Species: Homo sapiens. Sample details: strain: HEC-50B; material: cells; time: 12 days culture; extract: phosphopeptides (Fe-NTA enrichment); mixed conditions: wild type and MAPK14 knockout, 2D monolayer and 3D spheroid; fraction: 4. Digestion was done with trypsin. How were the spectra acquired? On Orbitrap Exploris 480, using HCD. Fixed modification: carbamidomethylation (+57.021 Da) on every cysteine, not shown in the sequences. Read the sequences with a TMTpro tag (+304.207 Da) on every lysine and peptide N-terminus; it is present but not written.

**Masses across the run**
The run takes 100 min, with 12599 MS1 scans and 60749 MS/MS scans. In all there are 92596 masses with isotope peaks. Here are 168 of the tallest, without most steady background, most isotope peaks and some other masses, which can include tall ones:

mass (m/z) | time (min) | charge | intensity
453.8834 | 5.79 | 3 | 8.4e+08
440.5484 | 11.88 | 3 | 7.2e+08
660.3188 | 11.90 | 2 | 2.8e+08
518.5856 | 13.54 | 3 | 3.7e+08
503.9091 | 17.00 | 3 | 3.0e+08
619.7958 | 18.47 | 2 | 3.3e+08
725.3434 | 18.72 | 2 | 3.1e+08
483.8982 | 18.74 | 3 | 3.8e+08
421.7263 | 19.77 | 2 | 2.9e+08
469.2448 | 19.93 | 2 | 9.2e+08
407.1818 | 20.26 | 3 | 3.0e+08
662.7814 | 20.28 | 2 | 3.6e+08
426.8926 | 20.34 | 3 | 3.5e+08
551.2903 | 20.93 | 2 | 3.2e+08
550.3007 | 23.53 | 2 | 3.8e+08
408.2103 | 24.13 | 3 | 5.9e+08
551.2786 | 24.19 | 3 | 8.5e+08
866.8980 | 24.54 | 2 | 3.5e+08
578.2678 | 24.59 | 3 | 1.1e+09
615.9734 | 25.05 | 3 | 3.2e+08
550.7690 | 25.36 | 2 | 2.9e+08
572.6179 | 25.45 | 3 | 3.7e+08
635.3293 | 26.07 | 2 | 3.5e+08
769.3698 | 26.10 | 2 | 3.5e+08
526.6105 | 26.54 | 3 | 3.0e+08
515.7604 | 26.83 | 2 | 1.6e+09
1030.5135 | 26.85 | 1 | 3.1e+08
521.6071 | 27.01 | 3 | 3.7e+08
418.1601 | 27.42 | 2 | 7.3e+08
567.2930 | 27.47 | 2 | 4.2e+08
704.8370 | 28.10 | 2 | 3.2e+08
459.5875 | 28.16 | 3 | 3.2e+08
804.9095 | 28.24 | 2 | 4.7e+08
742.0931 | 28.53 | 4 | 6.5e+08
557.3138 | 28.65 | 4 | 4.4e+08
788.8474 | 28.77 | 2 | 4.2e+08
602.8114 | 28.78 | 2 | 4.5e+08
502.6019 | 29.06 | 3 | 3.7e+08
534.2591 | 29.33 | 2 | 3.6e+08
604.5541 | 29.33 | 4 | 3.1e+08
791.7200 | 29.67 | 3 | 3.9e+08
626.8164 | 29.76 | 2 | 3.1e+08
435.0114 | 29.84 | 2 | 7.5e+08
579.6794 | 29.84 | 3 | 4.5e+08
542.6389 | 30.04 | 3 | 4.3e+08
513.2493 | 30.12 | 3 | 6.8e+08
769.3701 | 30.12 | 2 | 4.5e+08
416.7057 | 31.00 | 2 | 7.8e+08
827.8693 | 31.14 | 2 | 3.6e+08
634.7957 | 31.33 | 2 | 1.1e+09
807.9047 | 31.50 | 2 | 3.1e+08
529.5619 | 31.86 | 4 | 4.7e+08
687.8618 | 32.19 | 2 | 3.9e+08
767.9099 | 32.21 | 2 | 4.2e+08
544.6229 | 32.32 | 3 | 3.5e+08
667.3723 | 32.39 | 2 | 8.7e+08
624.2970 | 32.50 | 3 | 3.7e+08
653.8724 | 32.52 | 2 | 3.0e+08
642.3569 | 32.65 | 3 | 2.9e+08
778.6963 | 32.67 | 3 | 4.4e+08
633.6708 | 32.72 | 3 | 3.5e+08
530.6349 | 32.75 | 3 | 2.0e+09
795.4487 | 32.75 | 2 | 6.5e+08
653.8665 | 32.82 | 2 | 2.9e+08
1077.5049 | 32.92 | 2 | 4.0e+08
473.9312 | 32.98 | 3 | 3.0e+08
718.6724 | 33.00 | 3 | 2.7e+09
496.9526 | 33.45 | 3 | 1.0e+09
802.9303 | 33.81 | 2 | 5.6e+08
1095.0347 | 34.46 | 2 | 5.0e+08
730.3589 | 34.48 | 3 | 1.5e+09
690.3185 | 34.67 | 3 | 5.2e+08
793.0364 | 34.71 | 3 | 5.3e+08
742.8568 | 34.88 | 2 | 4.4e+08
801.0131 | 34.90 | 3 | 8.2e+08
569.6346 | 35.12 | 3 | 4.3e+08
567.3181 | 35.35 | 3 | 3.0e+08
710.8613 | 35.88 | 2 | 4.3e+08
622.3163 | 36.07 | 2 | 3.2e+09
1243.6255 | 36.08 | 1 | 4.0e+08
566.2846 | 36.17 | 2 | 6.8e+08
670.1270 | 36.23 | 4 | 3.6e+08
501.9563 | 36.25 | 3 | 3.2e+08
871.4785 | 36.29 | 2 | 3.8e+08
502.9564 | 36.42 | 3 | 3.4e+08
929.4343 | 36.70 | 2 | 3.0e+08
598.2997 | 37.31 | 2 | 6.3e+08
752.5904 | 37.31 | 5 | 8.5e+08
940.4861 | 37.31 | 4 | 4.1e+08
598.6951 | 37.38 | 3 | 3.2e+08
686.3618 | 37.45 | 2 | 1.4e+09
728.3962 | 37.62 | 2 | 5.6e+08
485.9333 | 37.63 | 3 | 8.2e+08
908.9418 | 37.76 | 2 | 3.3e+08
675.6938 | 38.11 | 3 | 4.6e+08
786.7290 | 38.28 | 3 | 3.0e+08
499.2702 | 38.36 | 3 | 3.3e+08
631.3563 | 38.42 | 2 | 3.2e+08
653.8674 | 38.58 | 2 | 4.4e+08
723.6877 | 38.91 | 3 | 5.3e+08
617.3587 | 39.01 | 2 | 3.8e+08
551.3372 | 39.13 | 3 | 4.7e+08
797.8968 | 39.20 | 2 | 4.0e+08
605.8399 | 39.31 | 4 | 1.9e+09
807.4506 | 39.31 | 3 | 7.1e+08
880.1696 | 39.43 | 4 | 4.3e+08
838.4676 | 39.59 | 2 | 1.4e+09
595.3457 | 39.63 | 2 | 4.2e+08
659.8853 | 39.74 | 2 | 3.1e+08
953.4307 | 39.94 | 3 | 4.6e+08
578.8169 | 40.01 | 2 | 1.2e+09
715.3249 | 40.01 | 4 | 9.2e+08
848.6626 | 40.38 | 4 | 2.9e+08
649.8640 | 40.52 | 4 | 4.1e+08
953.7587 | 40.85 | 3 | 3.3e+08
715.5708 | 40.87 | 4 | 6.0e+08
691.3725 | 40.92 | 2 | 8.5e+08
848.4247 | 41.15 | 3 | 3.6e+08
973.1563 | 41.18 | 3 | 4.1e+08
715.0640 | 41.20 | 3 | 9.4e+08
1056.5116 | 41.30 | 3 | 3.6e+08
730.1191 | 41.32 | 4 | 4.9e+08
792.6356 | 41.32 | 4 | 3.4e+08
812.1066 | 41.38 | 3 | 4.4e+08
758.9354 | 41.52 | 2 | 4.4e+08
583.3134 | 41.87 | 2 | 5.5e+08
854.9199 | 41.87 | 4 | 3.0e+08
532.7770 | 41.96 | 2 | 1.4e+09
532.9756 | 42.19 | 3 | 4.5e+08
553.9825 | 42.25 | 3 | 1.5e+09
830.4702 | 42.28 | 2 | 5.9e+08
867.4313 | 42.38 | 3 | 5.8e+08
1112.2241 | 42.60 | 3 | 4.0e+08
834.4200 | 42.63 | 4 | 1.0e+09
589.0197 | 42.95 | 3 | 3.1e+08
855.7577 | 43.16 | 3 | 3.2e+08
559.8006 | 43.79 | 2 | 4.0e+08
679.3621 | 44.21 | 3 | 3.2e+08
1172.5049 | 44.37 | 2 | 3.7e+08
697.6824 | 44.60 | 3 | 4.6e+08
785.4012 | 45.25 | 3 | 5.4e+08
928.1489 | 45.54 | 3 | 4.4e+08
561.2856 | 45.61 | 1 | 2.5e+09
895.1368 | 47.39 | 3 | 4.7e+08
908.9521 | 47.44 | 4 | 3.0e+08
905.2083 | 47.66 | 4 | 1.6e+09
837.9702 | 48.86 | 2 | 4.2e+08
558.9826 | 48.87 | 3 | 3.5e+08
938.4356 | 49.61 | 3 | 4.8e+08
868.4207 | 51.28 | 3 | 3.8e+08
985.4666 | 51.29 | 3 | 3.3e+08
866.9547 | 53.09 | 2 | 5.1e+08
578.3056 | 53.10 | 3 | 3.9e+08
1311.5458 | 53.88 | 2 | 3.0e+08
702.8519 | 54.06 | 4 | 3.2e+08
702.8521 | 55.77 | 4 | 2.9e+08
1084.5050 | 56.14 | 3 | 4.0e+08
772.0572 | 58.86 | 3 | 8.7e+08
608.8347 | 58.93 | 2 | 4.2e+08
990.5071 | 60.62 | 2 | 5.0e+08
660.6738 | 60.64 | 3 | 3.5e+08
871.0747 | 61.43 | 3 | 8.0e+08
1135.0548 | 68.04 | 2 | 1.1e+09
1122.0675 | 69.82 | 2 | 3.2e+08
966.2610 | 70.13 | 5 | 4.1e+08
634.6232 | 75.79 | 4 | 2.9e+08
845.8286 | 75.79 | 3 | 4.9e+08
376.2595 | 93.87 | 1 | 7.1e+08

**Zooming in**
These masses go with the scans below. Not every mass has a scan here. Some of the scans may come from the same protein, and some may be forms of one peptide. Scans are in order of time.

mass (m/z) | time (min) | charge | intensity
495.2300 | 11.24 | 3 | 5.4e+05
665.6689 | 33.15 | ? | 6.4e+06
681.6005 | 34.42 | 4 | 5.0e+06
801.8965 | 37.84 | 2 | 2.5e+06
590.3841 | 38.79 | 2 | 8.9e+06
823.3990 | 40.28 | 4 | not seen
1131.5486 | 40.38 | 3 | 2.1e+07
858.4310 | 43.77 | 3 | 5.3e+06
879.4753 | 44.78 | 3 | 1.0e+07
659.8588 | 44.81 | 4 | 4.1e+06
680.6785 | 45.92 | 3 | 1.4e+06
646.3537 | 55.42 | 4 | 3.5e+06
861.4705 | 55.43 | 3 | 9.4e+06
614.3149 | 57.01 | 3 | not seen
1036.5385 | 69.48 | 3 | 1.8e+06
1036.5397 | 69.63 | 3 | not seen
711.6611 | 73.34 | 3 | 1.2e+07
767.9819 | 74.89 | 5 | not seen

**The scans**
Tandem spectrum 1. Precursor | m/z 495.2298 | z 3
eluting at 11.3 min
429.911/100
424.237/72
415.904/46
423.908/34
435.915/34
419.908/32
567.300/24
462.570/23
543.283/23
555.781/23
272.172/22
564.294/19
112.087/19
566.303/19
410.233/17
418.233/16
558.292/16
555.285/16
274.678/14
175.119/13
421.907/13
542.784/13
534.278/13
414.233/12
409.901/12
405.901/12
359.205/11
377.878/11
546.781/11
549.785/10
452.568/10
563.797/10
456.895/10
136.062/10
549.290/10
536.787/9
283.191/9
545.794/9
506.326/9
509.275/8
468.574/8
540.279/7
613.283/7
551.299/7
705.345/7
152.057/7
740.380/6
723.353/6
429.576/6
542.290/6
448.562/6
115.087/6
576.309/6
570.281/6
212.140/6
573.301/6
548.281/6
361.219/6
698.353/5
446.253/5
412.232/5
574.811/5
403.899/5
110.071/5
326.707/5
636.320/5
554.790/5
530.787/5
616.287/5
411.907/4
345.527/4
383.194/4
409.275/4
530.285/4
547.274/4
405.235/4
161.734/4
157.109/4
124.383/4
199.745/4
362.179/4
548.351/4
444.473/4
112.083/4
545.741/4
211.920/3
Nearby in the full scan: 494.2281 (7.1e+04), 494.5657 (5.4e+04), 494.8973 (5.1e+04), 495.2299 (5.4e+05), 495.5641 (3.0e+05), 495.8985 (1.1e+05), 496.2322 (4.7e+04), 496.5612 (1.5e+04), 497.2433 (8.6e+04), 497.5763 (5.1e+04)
Potential peptides: no reliable match

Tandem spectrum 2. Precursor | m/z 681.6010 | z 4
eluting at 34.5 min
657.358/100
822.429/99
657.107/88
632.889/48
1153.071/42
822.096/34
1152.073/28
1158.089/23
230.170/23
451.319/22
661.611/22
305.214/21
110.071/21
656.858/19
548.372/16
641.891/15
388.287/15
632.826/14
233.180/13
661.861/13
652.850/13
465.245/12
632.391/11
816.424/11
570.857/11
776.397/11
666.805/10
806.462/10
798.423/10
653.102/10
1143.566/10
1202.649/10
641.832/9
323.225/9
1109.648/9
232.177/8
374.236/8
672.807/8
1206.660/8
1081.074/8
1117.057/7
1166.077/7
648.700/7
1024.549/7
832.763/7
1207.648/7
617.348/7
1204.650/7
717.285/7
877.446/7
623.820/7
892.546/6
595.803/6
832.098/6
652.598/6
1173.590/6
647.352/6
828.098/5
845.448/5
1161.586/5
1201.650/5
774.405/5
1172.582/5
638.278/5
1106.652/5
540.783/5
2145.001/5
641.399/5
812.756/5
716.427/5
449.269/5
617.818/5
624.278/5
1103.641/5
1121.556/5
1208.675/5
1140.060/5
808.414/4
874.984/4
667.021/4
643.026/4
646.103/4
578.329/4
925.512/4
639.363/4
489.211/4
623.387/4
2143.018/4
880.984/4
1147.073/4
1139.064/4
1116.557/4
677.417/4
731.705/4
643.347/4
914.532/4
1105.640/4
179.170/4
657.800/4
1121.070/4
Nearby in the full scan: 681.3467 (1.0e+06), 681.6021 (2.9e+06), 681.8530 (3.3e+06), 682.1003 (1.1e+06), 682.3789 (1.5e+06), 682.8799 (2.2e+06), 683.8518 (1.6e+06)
Potential peptides:
- CLS[Phospho]ETHGEREPCKK | high, 95%
Interpreted peaks:
- 110.071: immonium H
- 305.214: whole tag
- 451.319: y1
- 465.245: b1
- 570.857: y4²⁺
- 578.329: b2
- 617.348: y10³⁺
- 647.352: b3-H3PO4
- 657.107: precursor-H3PO4⁴⁺
- 657.358: precursor-H3PO4⁴⁺+i
- 776.397: b4-H3PO4
- 806.462: y8²⁺
- 874.984: y9²⁺
- 877.446: b5-H3PO4
- 925.512: y10²⁺
- 1024.549: y12-H3PO4²⁺
- 1121.070: y13-H2O²⁺
- 1121.556: y13-NH3²⁺

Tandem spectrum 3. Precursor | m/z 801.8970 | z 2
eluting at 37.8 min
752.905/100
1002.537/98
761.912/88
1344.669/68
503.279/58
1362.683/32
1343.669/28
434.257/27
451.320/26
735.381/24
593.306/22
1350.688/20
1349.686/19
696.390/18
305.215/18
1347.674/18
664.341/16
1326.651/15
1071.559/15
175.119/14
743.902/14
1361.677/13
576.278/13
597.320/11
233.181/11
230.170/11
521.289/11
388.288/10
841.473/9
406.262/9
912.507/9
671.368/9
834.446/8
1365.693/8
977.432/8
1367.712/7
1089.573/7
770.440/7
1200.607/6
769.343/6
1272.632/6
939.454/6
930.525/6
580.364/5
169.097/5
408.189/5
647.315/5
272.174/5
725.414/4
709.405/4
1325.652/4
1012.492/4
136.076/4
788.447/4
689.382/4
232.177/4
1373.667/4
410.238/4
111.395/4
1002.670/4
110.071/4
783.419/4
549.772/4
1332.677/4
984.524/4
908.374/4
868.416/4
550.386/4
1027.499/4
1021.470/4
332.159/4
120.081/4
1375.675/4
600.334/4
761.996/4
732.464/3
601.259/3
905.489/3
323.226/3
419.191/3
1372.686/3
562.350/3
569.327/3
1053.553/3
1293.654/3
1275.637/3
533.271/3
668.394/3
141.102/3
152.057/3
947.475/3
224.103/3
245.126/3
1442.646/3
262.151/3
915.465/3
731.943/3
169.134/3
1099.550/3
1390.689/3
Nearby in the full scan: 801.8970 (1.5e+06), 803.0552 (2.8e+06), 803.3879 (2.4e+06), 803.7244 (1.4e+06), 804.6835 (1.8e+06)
Potential peptides:
- ES[Phospho]PAVAAPAYSR | very high, 99%
Interpreted peaks:
- 136.076: immonium Y
- 141.102: internal PA-CO
- 169.097: internal PA
- 175.119: y1
- 245.126: y2-NH3
- 262.151: y2
- 305.215: whole tag
- 332.159: internal PAY
- 406.262: a1
- 408.189: y3-NH3
- 410.238: internal PAVAA
- 419.191: internal PAYS
- 434.257: b1
- 503.279: b2-H3PO4
- 576.278: y5-NH3
- 593.306: y5
- 600.334: b3-H3PO4
- 601.259: b2
- 647.315: y6-NH3
- 664.341: y6
- 671.368: b4-H3PO4
- 735.381: y7
- 752.905: precursor-H3PO4²⁺
- 769.343: b4
- 770.440: b5-H3PO4
- 834.446: y8
- 841.473: b6-H3PO4
- 868.416: b5
- 905.489: y9
- 912.507: b7-H3PO4
- 939.454: b6
- 984.524: y10-H2O
- 1002.537: y10
- 1071.559: y11-H3PO4

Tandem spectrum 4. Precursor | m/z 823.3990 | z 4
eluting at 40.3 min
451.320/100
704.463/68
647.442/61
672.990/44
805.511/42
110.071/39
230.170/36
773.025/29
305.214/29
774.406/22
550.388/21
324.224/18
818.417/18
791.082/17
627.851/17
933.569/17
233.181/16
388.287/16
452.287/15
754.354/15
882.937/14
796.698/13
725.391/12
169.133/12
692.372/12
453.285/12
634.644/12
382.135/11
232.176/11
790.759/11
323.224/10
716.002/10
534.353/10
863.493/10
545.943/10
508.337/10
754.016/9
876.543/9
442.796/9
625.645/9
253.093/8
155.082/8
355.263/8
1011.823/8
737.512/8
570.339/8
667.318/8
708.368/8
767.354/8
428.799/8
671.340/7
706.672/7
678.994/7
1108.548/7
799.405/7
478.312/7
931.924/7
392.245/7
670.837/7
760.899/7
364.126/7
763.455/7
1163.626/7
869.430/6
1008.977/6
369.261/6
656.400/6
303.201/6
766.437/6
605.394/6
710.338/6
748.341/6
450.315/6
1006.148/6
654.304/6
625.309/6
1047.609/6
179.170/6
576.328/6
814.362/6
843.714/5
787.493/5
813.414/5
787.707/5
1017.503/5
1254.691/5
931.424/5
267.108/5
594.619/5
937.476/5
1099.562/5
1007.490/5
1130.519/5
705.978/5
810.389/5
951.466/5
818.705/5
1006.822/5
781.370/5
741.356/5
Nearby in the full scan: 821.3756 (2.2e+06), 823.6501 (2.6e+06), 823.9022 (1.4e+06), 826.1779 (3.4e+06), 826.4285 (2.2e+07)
Potential peptides:
- KFAS[Phospho]DDEHDEHDENGATGPVK | very high, 99%
Interpreted peaks:
- 110.071: immonium H
- 155.082: internal GP
- 253.093: internal HD
- 267.108: internal EH
- 305.214: whole tag
- 324.224: y3²⁺
- 364.126: internal DEH-H2O
- 369.261: b1²⁺
- 382.135: internal DEH
- 442.796: b2²⁺
- 451.320: y1
- 478.312: b3²⁺
- 550.388: y2
- 570.339: b5-H3PO4²⁺
- 627.851: b6-H3PO4²⁺
- 647.442: y3
- 692.372: b7-H3PO4²⁺
- 704.463: y4
- 737.512: b1
- 741.356: b7²⁺
- 760.899: b8-H3PO4²⁺
- 787.493: y5-H2O
- 805.511: y5
- 818.417: b9-H3PO4²⁺
- 876.543: y6
- 882.937: b10-H3PO4²⁺
- 931.924: b10²⁺
- 933.569: y7
- 951.466: b11-H3PO4²⁺
- 1008.977: b12-H3PO4²⁺
- 1047.609: y8
- 1130.519: b14-H3PO4²⁺
- 1254.691: b6-H3PO4

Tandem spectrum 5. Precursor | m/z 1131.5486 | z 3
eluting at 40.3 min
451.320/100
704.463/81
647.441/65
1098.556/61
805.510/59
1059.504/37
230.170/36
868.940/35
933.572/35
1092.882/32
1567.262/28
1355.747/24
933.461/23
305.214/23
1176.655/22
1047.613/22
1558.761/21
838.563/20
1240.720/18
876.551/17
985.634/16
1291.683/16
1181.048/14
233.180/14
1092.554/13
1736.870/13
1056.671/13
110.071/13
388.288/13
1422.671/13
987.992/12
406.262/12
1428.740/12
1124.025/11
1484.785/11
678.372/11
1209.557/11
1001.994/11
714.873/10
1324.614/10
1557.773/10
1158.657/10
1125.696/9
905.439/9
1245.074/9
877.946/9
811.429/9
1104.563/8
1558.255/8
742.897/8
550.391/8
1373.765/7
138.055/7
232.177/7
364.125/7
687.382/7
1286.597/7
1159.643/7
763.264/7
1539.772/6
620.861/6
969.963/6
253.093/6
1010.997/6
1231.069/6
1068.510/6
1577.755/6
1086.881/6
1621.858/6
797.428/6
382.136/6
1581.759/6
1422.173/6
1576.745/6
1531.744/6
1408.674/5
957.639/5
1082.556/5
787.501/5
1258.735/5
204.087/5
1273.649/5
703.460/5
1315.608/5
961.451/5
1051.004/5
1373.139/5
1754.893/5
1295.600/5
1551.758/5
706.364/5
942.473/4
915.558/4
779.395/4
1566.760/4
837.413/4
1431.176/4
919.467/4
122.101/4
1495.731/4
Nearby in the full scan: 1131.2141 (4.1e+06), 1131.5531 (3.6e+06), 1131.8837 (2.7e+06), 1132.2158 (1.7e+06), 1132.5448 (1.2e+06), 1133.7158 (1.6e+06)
Potential peptides:
- TKFAS[Phospho]DDEHDEHDENGATGPVK as its M+1 isotope | very high, 99%
Interpreted peaks:
- 110.071: immonium H
- 253.093: internal HD
- 305.214: whole tag
- 364.125: internal DEH-H2O
- 382.136: internal DEH
- 406.262: b1
- 451.320: y1
- 550.391: y2
- 620.861: b6-H3PO4²⁺
- 647.441: y3
- 678.372: b7-H3PO4²⁺
- 704.463: y4
- 706.364: y11-NH3²⁺
- 714.873: y11²⁺
- 742.897: b8-H3PO4²⁺
- 779.395: y12²⁺
- 787.501: y5-H2O
- 805.510: y5
- 811.429: b9-H3PO4²⁺
- 838.563: b2
- 868.940: b10-H3PO4²⁺
- 876.551: y6
- 905.439: y14²⁺
- 915.558: y7-H2O
- 933.461: b11-H3PO4²⁺
- 933.572: y7
- 957.639: a3
- 961.451: y15-NH3²⁺
- 969.963: y15²⁺
- 985.634: b3
- 1001.994: b12-H3PO4²⁺
- 1047.613: y8
- 1056.671: b4
- 1059.504: b13-H3PO4²⁺
- 1098.556: precursor-H3PO4³⁺
- 1124.025: b14-H3PO4²⁺
- 1125.696: b5-H3PO4
- 1176.655: y9
- 1181.048: b15-H3PO4²⁺
- 1209.557: b16-H3PO4²⁺
- 1240.720: b6-H3PO4
- 1245.074: b17-H3PO4²⁺
- 1291.683: y10
- 1295.600: b18-H3PO4²⁺
- 1355.747: b7-H3PO4
- 1422.173: b21-H3PO4²⁺
- 1422.671: b21-H3PO4²⁺+i
- 1428.740: y11
- 1484.785: b8-H3PO4
- 1539.772: y12-H2O
- 1557.773: y12
- 1621.858: b9-H3PO4
- 1736.870: b10-H3PO4

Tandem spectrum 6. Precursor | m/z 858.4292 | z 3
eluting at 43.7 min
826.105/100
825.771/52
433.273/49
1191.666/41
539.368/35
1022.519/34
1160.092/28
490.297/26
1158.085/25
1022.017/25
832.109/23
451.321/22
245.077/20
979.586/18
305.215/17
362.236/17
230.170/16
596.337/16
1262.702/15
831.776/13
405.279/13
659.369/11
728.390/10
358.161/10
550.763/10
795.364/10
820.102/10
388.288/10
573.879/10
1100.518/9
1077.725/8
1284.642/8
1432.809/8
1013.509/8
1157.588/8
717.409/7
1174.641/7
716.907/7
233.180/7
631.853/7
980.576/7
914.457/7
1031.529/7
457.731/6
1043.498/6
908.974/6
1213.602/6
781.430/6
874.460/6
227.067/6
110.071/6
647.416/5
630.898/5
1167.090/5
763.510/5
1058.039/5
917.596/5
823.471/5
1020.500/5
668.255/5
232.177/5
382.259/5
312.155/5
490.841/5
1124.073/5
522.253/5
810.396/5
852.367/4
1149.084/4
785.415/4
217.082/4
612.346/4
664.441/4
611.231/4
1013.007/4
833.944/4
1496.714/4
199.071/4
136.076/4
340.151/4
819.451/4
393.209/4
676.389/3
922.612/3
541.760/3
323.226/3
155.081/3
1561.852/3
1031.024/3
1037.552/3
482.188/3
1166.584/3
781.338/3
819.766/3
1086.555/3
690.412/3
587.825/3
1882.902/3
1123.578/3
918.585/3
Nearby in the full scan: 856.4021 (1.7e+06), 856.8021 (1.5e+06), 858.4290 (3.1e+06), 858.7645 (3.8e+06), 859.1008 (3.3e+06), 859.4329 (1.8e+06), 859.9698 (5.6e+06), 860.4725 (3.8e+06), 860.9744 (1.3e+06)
Potential peptides:
- GAPES[Phospho]GEEGLAPDSEVGRK | very high, 99%
Interpreted peaks:
- 199.071: internal SE-H2O
- 217.082: internal SE
- 305.215: whole tag
- 362.236: b1
- 382.259: y4²⁺
- 405.279: a2
- 433.273: b2
- 451.321: y1
- 490.297: y6²⁺
- 587.825: y8-NH3²⁺
- 596.337: y8²⁺
- 631.853: y9²⁺
- 647.416: y3-NH3
- 659.369: b4
- 664.441: y3
- 716.907: y11²⁺
- 717.409: y11²⁺+i
- 728.390: b5-H3PO4
- 763.510: y4
- 781.430: y12²⁺
- 785.415: b6-H3PO4
- 825.771: precursor-H3PO4³⁺
- 826.105: precursor-H3PO4³⁺+i
- 874.460: y14²⁺
- 908.974: y15-H3PO4²⁺
- 914.457: b7-H3PO4
- 979.586: y6
- 1022.017: y17-H3PO4²⁺
- 1022.519: y17-H3PO4²⁺+i
- 1043.498: b8-H3PO4
- 1100.518: b9-H3PO4
- 1174.641: y8-NH3
- 1191.666: y8
- 1213.602: b10-H3PO4
- 1262.702: y9
- 1284.642: b11-H3PO4
- 1432.809: y11
- 1496.714: b13-H3PO4
- 1561.852: y12

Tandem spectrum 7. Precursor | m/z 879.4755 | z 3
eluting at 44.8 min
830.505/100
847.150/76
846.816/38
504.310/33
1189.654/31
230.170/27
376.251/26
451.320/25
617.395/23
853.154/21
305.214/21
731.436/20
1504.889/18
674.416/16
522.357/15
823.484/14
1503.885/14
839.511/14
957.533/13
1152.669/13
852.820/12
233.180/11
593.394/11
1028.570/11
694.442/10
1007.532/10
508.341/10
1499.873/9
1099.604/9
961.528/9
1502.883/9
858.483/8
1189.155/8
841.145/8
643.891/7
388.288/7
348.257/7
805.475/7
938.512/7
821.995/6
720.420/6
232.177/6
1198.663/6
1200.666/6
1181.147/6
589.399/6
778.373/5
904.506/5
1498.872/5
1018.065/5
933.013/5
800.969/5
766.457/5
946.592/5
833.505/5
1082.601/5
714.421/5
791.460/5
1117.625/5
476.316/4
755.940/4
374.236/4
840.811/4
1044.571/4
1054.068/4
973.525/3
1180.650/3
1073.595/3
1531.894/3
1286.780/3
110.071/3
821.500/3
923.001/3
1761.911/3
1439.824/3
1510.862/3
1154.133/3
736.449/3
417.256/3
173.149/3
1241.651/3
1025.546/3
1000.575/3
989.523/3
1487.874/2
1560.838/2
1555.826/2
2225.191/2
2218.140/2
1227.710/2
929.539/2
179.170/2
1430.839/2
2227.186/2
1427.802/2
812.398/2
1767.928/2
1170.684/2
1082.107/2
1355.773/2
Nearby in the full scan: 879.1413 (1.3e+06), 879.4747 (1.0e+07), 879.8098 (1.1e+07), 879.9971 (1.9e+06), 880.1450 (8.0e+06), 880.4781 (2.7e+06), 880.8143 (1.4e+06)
Potential peptides:
- AQLGGPEAAKS[Phospho]DETAAK | very high, 99%
Interpreted peaks:
- 305.214: whole tag
- 348.257: a1
- 376.251: b1
- 451.320: y1
- 476.316: a2
- 504.310: b2
- 522.357: y2
- 589.399: a3
- 593.394: y3
- 617.395: b3
- 674.416: b4
- 694.442: y4
- 720.420: y8-H3PO4²⁺
- 731.436: b5
- 755.940: y9-H3PO4²⁺
- 766.457: b10²⁺
- 791.460: y10-H3PO4²⁺
- 800.969: b11-H3PO4²⁺
- 805.475: y5-H2O
- 823.484: y5
- 846.816: precursor-H3PO4³⁺
- 847.150: precursor-H3PO4³⁺+i
- 858.483: b12-H3PO4²⁺
- 904.506: y12-H3PO4²⁺
- 923.001: b13-H3PO4²⁺
- 929.539: a7
- 933.013: y13-H3PO4²⁺
- 938.512: y6
- 957.533: b7
- 961.528: y14-H3PO4²⁺
- 973.525: b14-H3PO4²⁺
- 1000.575: a8
- 1007.532: y7-H3PO4
- 1018.065: y15-H3PO4²⁺
- 1028.570: b8
- 1044.571: b16-H3PO4²⁺
- 1082.107: y16-H3PO4²⁺
- 1082.601: y16-H3PO4²⁺+i
- 1099.604: b9
- 1439.824: y8-H3PO4
- 1510.862: y9-H3PO4

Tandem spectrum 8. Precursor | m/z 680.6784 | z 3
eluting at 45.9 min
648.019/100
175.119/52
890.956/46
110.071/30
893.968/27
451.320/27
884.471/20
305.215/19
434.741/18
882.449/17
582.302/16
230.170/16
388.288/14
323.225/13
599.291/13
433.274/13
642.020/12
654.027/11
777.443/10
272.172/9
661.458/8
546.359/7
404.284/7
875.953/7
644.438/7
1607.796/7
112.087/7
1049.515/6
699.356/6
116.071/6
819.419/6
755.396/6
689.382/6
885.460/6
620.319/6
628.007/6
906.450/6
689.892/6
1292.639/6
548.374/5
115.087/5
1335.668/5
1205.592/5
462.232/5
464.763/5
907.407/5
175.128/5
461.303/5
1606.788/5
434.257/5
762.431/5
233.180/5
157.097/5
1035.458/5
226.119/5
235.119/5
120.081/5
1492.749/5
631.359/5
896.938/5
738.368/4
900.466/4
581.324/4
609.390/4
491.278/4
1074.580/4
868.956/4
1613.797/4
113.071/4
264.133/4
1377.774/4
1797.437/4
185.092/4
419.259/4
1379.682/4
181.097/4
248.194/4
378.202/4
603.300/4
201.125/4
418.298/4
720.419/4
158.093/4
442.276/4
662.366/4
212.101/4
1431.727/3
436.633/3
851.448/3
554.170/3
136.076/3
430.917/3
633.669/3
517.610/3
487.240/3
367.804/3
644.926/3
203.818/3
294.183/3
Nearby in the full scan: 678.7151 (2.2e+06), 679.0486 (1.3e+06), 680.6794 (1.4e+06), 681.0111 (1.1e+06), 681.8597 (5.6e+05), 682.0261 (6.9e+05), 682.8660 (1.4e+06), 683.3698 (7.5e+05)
Potential peptides:
- QLSSGVS[Phospho]EIRHTADR | high, 90%
Interpreted peaks:
- 110.071: immonium H
- 112.087: immonium R-NH3
- 158.093: y1-NH3
- 175.119: y1
- 181.097: y3²⁺
- 305.215: whole tag
- 378.202: y6²⁺
- 433.274: b1
- 434.741: y7²⁺
- 462.232: y4
- 546.359: b2
- 599.291: y5
- 648.019: precursor-H3PO4³⁺
- 720.419: b4
- 738.368: y6-NH3
- 755.396: y6
- 777.443: b5
- 851.448: y7-NH3
- 875.953: b13²⁺
- 884.471: b14-H3PO4²⁺
- 1074.580: b8-H3PO4

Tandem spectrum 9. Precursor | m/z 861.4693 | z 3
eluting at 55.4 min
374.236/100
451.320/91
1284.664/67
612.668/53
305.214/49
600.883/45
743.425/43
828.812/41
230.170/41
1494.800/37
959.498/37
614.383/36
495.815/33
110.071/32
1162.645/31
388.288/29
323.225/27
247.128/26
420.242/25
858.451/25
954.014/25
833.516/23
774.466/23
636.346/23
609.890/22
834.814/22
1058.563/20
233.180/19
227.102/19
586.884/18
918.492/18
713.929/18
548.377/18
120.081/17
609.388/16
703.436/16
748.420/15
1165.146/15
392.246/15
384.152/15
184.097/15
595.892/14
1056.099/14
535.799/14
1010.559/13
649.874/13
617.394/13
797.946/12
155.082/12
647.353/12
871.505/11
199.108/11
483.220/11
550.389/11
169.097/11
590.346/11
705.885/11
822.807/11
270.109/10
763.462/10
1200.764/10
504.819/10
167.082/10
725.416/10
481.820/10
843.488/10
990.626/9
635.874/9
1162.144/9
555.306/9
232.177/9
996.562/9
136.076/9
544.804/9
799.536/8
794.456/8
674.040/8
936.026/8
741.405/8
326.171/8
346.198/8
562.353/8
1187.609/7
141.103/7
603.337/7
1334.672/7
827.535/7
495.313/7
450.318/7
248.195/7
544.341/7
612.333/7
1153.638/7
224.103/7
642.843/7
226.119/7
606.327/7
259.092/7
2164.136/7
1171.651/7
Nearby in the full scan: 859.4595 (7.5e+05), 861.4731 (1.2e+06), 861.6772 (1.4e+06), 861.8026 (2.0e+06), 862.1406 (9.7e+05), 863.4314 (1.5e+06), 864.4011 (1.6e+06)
Potential peptides:
- S[Phospho]PSKPLPEVTDEYK | high, 90%
- SPS[Phospho]KPLPEVTDEYK | very low, 5%
Same sequence; the site is what is uncertain.
Interpreted peaks (best match):
- 136.076: immonium Y
- 305.214: whole tag
- 326.171: internal PEV
- 451.320: y1
- 495.815: b4-H3PO4²⁺
- 535.799: b4-H2O²⁺
- 544.341: b5-H3PO4²⁺
- 544.804: b4²⁺
- 600.883: b6-H3PO4²⁺
- 614.383: y2
- 617.394: internal PSK
- 642.843: y8²⁺
- 649.874: b6²⁺
- 713.929: b8-H3PO4²⁺
- 725.416: y3-H2O
- 743.425: y3
- 763.462: b9-H3PO4²⁺
- 827.535: internal PSKPL
- 828.812: precursor-H3PO4³⁺
- 858.451: y4
- 871.505: b11-H3PO4²⁺
- 936.026: b12-H3PO4²⁺
- 959.498: y5
- 990.626: b4-H3PO4
- 1056.099: y13²⁺
- 1058.563: y6
- 1187.609: y7
- 1200.764: b6-H3PO4
- 1284.664: y8
- 1494.800: y10

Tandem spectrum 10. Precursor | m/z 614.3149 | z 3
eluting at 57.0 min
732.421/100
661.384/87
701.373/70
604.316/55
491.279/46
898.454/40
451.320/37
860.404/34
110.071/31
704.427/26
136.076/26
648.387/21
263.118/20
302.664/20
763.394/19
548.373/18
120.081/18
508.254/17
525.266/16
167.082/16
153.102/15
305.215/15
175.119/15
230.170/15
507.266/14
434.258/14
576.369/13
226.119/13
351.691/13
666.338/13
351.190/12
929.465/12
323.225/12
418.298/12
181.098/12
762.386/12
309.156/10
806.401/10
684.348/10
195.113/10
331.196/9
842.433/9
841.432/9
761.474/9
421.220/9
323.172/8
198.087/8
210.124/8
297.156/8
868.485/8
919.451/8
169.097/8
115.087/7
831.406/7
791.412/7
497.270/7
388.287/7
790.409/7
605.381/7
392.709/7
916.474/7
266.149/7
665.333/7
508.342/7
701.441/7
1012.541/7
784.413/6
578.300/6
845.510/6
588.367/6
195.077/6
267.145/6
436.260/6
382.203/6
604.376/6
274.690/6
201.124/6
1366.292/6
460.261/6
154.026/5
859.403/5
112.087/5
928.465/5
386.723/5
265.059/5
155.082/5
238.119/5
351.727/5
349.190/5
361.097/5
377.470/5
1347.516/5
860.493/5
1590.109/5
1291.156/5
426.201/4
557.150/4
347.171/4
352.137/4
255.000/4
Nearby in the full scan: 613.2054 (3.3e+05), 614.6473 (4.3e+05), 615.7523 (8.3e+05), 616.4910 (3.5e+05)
Potential peptides:
- EGIGAIGGT[Phospho]PPAFNR | very high, 99%
Interpreted peaks:
- 112.087: immonium R-NH3
- 120.081: immonium F
- 169.097: internal PA
- 175.119: y1
- 195.113: internal PP
- 266.149: internal PPA
- 302.664: y5²⁺
- 305.215: whole tag
- 351.190: y6²⁺
- 392.709: y7-H3PO4²⁺
- 421.220: y8-H3PO4²⁺
- 434.258: b1
- 491.279: b2
- 507.266: y4
- 576.369: a3
- 604.316: y5
- 661.384: b4
- 684.348: y6-NH3
- 701.373: y6
- 704.427: a5
- 732.421: b5
- 784.413: y7-H3PO4
- 841.432: y8-H3PO4
- 842.433: y8-H3PO4+i
- 845.510: b6
- 898.454: y9-H3PO4

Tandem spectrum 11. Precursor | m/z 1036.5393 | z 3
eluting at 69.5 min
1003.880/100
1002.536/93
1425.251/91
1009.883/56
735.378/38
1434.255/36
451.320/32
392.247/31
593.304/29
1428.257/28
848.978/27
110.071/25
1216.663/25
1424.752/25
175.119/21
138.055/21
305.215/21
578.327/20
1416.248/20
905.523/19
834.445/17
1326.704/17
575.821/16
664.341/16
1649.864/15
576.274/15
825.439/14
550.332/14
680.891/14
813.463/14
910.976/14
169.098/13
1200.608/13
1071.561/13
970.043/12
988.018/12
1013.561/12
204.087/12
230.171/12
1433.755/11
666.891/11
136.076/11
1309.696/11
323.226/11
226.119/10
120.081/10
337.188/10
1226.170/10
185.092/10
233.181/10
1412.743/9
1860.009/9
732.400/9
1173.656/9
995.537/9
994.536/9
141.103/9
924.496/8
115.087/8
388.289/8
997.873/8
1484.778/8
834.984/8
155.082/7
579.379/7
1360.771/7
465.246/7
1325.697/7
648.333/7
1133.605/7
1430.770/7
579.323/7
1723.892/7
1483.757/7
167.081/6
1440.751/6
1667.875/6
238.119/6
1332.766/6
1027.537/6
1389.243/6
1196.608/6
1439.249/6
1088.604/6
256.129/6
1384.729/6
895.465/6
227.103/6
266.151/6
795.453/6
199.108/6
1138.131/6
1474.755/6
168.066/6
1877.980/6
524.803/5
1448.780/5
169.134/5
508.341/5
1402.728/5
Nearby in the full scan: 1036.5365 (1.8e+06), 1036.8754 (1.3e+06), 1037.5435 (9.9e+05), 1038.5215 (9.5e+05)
Relative to scan 3, this peptide measures about 1504.82 Da heavier. Shared peaks include that scan's y1, y5, y6, y7, y8 and y10.
Potential peptides:
- SWPGYVRPLPPAAIES[Phospho]PAVAAPAYSR | very high, 99%
Interpreted peaks:
- 136.076: immonium Y
- 141.103: internal PA-CO
- 155.082: internal PG
- 169.098: internal PA
- 175.119: y1
- 266.151: internal PPA
- 305.215: whole tag
- 337.188: internal PPAA
- 392.247: b1
- 550.332: a2
- 575.821: b7²⁺
- 576.274: y5-NH3
- 578.327: b2
- 593.304: y5
- 664.341: y6
- 680.891: b9²⁺
- 732.400: b4
- 735.378: y7
- 813.463: b12²⁺
- 825.439: y17-H3PO4²⁺
- 834.445: y8
- 848.978: b13²⁺
- 895.465: b5
- 905.523: b14²⁺
- 970.043: b15²⁺
- 994.536: b6
- 995.537: b6+i
- 1002.536: y10
- 1003.880: precursor-H3PO4³⁺
- 1071.561: y11-H3PO4
- 1088.604: b18-H3PO4²⁺
- 1133.605: b7-NH3
- 1138.131: b19-H3PO4²⁺
- 1173.656: b20-H3PO4²⁺
- 1200.608: y12-H3PO4
- 1216.663: y24-H3PO4²⁺
- 1309.696: y25-H3PO4²⁺
- 1360.771: b9
- 1384.729: y14-H3PO4
- 1649.864: y17-H3PO4
- 1860.009: y19-H3PO4

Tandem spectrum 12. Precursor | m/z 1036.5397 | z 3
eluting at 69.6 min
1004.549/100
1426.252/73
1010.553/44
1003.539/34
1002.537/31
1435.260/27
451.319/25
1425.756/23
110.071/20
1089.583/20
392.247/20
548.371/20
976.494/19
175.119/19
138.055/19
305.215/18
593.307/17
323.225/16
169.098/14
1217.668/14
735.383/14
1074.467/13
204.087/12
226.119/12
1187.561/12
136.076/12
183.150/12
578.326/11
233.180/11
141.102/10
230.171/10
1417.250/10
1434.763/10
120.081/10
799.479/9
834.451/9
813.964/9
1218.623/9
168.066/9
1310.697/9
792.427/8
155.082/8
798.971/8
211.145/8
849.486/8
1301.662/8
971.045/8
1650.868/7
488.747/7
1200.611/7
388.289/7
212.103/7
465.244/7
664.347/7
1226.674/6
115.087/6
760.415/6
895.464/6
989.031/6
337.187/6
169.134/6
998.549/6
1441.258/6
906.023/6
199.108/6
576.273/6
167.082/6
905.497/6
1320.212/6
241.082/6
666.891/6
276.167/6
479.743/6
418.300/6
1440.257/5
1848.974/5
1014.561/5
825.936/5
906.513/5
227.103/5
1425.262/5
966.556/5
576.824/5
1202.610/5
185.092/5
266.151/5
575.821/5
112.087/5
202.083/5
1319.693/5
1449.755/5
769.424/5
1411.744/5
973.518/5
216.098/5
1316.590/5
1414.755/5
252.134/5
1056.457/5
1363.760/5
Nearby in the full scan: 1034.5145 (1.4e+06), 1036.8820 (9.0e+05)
Same precursor as scan 11 and at about the same time. The peaks in common include scan 11's b5, b7²⁺, y1, y5, y6, y7, y8 and y10.
Potential peptides:
- SWPGYVRPLPPAAIES[Phospho]PAVAAPAYSR | moderate, 80%
- SWPGY[Phospho]VRPLPPAAIESPAVAAPAYSR | very low, 5%
Same sequence; the site is what is uncertain.
Interpreted peaks (best match):
- 112.087: immonium R-NH3
- 136.076: immonium Y
- 175.119: y1
- 266.151: internal PPA
- 305.215: whole tag
- 337.187: internal PPAA
- 392.247: b1
- 575.821: b7²⁺
- 576.273: y5-NH3
- 578.326: b2
- 593.307: y5
- 664.347: y6
- 735.383: y7
- 769.424: b11-NH3²⁺
- 834.451: y8
- 895.464: b5
- 905.497: y9
- 1002.537: y10
- 1003.539: y10+i
- 1004.549: b16-H3PO4²⁺
- 1200.611: y12-H3PO4

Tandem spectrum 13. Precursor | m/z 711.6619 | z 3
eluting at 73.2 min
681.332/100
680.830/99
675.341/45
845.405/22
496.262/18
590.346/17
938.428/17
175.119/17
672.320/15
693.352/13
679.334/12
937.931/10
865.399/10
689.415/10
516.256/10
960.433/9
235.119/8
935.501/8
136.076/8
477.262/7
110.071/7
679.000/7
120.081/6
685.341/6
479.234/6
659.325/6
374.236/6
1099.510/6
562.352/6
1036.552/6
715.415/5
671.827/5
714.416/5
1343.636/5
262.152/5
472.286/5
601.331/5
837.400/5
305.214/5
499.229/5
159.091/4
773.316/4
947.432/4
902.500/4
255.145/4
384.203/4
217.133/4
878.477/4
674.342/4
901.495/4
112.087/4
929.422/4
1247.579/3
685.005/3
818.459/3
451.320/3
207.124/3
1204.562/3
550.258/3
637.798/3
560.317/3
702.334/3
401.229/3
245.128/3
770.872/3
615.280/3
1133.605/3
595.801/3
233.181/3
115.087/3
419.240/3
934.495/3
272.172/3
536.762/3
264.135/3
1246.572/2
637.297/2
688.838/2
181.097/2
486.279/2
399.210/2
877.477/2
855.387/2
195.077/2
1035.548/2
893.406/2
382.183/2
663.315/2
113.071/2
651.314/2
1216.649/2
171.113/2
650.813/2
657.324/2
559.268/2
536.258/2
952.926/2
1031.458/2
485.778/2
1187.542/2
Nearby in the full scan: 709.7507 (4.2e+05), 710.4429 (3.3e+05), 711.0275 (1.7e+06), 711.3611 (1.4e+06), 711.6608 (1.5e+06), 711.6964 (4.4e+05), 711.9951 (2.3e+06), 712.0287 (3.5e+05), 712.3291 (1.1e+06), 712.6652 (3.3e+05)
Potential peptides:
- S[Phospho]WDPFRDWYPHSR | very high, 99%
Interpreted peaks:
- 110.071: immonium H
- 112.087: immonium R-NH3
- 120.081: immonium F
- 136.076: immonium Y
- 159.091: immonium W
- 175.119: y1
- 207.124: internal PH-CO
- 235.119: internal PH
- 245.128: y2-NH3
- 262.152: y2
- 305.214: whole tag
- 382.183: y3-NH3
- 399.210: y3
- 401.229: internal PFR
- 479.234: y4-NH3
- 496.262: y4
- 516.256: internal DPFR
- 550.258: y8-NH3²⁺
- 560.317: b2-H3PO4
- 595.801: b7-H3PO4²⁺
- 659.325: y5
- 671.827: y10-H2O²⁺
- 672.320: y10-NH3²⁺
- 675.341: b3-H3PO4
- 679.000: precursor-H3PO4³⁺
- 679.334: precursor-H3PO4³⁺+i
- 680.830: y10²⁺
- 681.332: y10²⁺+i
- 688.838: b8-H3PO4²⁺
- 702.334: internal PFRDW
- 773.316: b3
- 845.405: y6
- 865.399: internal PFRDWY
- 960.433: y7
- 1099.510: y8-NH3
- 1246.572: y9-NH3
- 1247.579: y9-NH3+i
- 1343.636: y10-NH3

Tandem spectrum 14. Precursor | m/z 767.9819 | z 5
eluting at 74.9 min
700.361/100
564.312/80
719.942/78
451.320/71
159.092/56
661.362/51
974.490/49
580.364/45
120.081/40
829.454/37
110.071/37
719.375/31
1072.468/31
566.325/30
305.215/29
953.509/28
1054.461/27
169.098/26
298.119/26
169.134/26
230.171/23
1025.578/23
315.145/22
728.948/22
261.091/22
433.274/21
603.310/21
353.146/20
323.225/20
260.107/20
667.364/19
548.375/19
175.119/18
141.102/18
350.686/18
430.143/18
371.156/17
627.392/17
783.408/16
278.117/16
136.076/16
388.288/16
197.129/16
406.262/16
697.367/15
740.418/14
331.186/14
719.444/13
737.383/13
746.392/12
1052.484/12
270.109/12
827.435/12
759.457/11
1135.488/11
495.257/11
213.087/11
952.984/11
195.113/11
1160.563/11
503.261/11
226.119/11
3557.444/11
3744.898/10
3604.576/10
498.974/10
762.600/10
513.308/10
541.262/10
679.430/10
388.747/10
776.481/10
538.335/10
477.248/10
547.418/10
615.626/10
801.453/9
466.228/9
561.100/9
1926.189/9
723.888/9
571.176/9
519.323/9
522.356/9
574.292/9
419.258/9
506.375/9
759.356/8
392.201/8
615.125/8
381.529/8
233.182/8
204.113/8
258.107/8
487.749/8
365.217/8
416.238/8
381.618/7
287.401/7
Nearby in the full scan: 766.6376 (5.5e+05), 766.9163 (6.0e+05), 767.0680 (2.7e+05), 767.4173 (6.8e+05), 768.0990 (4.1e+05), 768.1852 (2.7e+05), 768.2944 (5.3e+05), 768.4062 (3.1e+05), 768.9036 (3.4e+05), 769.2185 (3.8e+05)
Potential peptides:
- GAMPPAPVPAGTPAPPGPATMMPDGTLGLT[Phospho]PPTTER | high, 90%
Interpreted peaks:
- 175.119: y1
- 226.119: internal PAG
- 270.109: internal PDG
- 305.215: whole tag
- 350.686: y6²⁺
- 365.217: internal PAPV
- 371.156: internal PDGT
- 392.201: y7-H3PO4²⁺
- 433.274: b2
- 495.257: internal PAGTPA
- 541.262: internal PDGTLG
- 564.312: b3
- 603.310: y5
- 661.362: b4
- 700.361: y6
- 740.418: b5-H2O
- 759.356: y14-NH3²⁺
- 783.408: y7-H3PO4
- 829.454: b6
- 953.509: y9-H3PO4
- 1025.578: b8

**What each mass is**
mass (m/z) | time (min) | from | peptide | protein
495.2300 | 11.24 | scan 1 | unknown | -
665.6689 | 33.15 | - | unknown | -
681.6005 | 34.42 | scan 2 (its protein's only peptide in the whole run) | CLS[Phospho]ETHGEREPCKK | CBX4 (rests on one peptide)
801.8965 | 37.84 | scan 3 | ES[Phospho]PAVAAPAYSR | HSPB1
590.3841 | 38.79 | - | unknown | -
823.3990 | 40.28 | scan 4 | KFAS[Phospho]DDEHDEHDENGATGPVK | SSB
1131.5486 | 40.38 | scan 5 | TKFAS[Phospho]DDEHDEHDENGATGPVK as its M+1 isotope | SSB
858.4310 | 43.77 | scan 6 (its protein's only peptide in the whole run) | GAPES[Phospho]GEEGLAPDSEVGRK | ZNF205 (rests on one peptide)
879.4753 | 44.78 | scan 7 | AQLGGPEAAKS[Phospho]DETAAK | HSPB1
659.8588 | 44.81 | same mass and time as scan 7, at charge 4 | AQLGGPEAAKS[Phospho]DETAAK | HSPB1
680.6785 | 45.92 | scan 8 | QLSSGVS[Phospho]EIRHTADR | HSPB1
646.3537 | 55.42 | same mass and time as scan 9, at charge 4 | S[Phospho]PSKPLPEVTDEYK (site uncertain) | SSB
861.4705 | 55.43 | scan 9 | S[Phospho]PSKPLPEVTDEYK (site uncertain) | SSB
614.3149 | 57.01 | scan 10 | EGIGAIGGT[Phospho]PPAFNR | NONO
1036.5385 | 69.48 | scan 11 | SWPGYVRPLPPAAIES[Phospho]PAVAAPAYSR | HSPB1
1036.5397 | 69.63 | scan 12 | SWPGYVRPLPPAAIES[Phospho]PAVAAPAYSR (site uncertain) | HSPB1
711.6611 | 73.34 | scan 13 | S[Phospho]WDPFRDWYPHSR | HSPB1
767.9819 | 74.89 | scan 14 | GAMPPAPVPAGTPAPPGPATMMPDGTLGLT[Phospho]PPTTER | NONO

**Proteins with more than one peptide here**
- Scans 3, 7, 8, 11, 12 and 13: 5 peptides of Heat shock protein beta-1 (HSPB1, P04792). These scans cover residues 15-27, 50-75, 80-94 and 189-205 of its 205 residues.
- Scans 4, 5 and 9: 3 peptides of Lupus La protein (SSB, P05455). These scans cover residues 92-105 and 362-383 of its 408 residues.
- Scans 10 and 14: 2 peptides of Non-POU domain-containing octamer-binding protein (NONO, Q15233). These scans cover residues 399-434 and 442-456 of its 471 residues.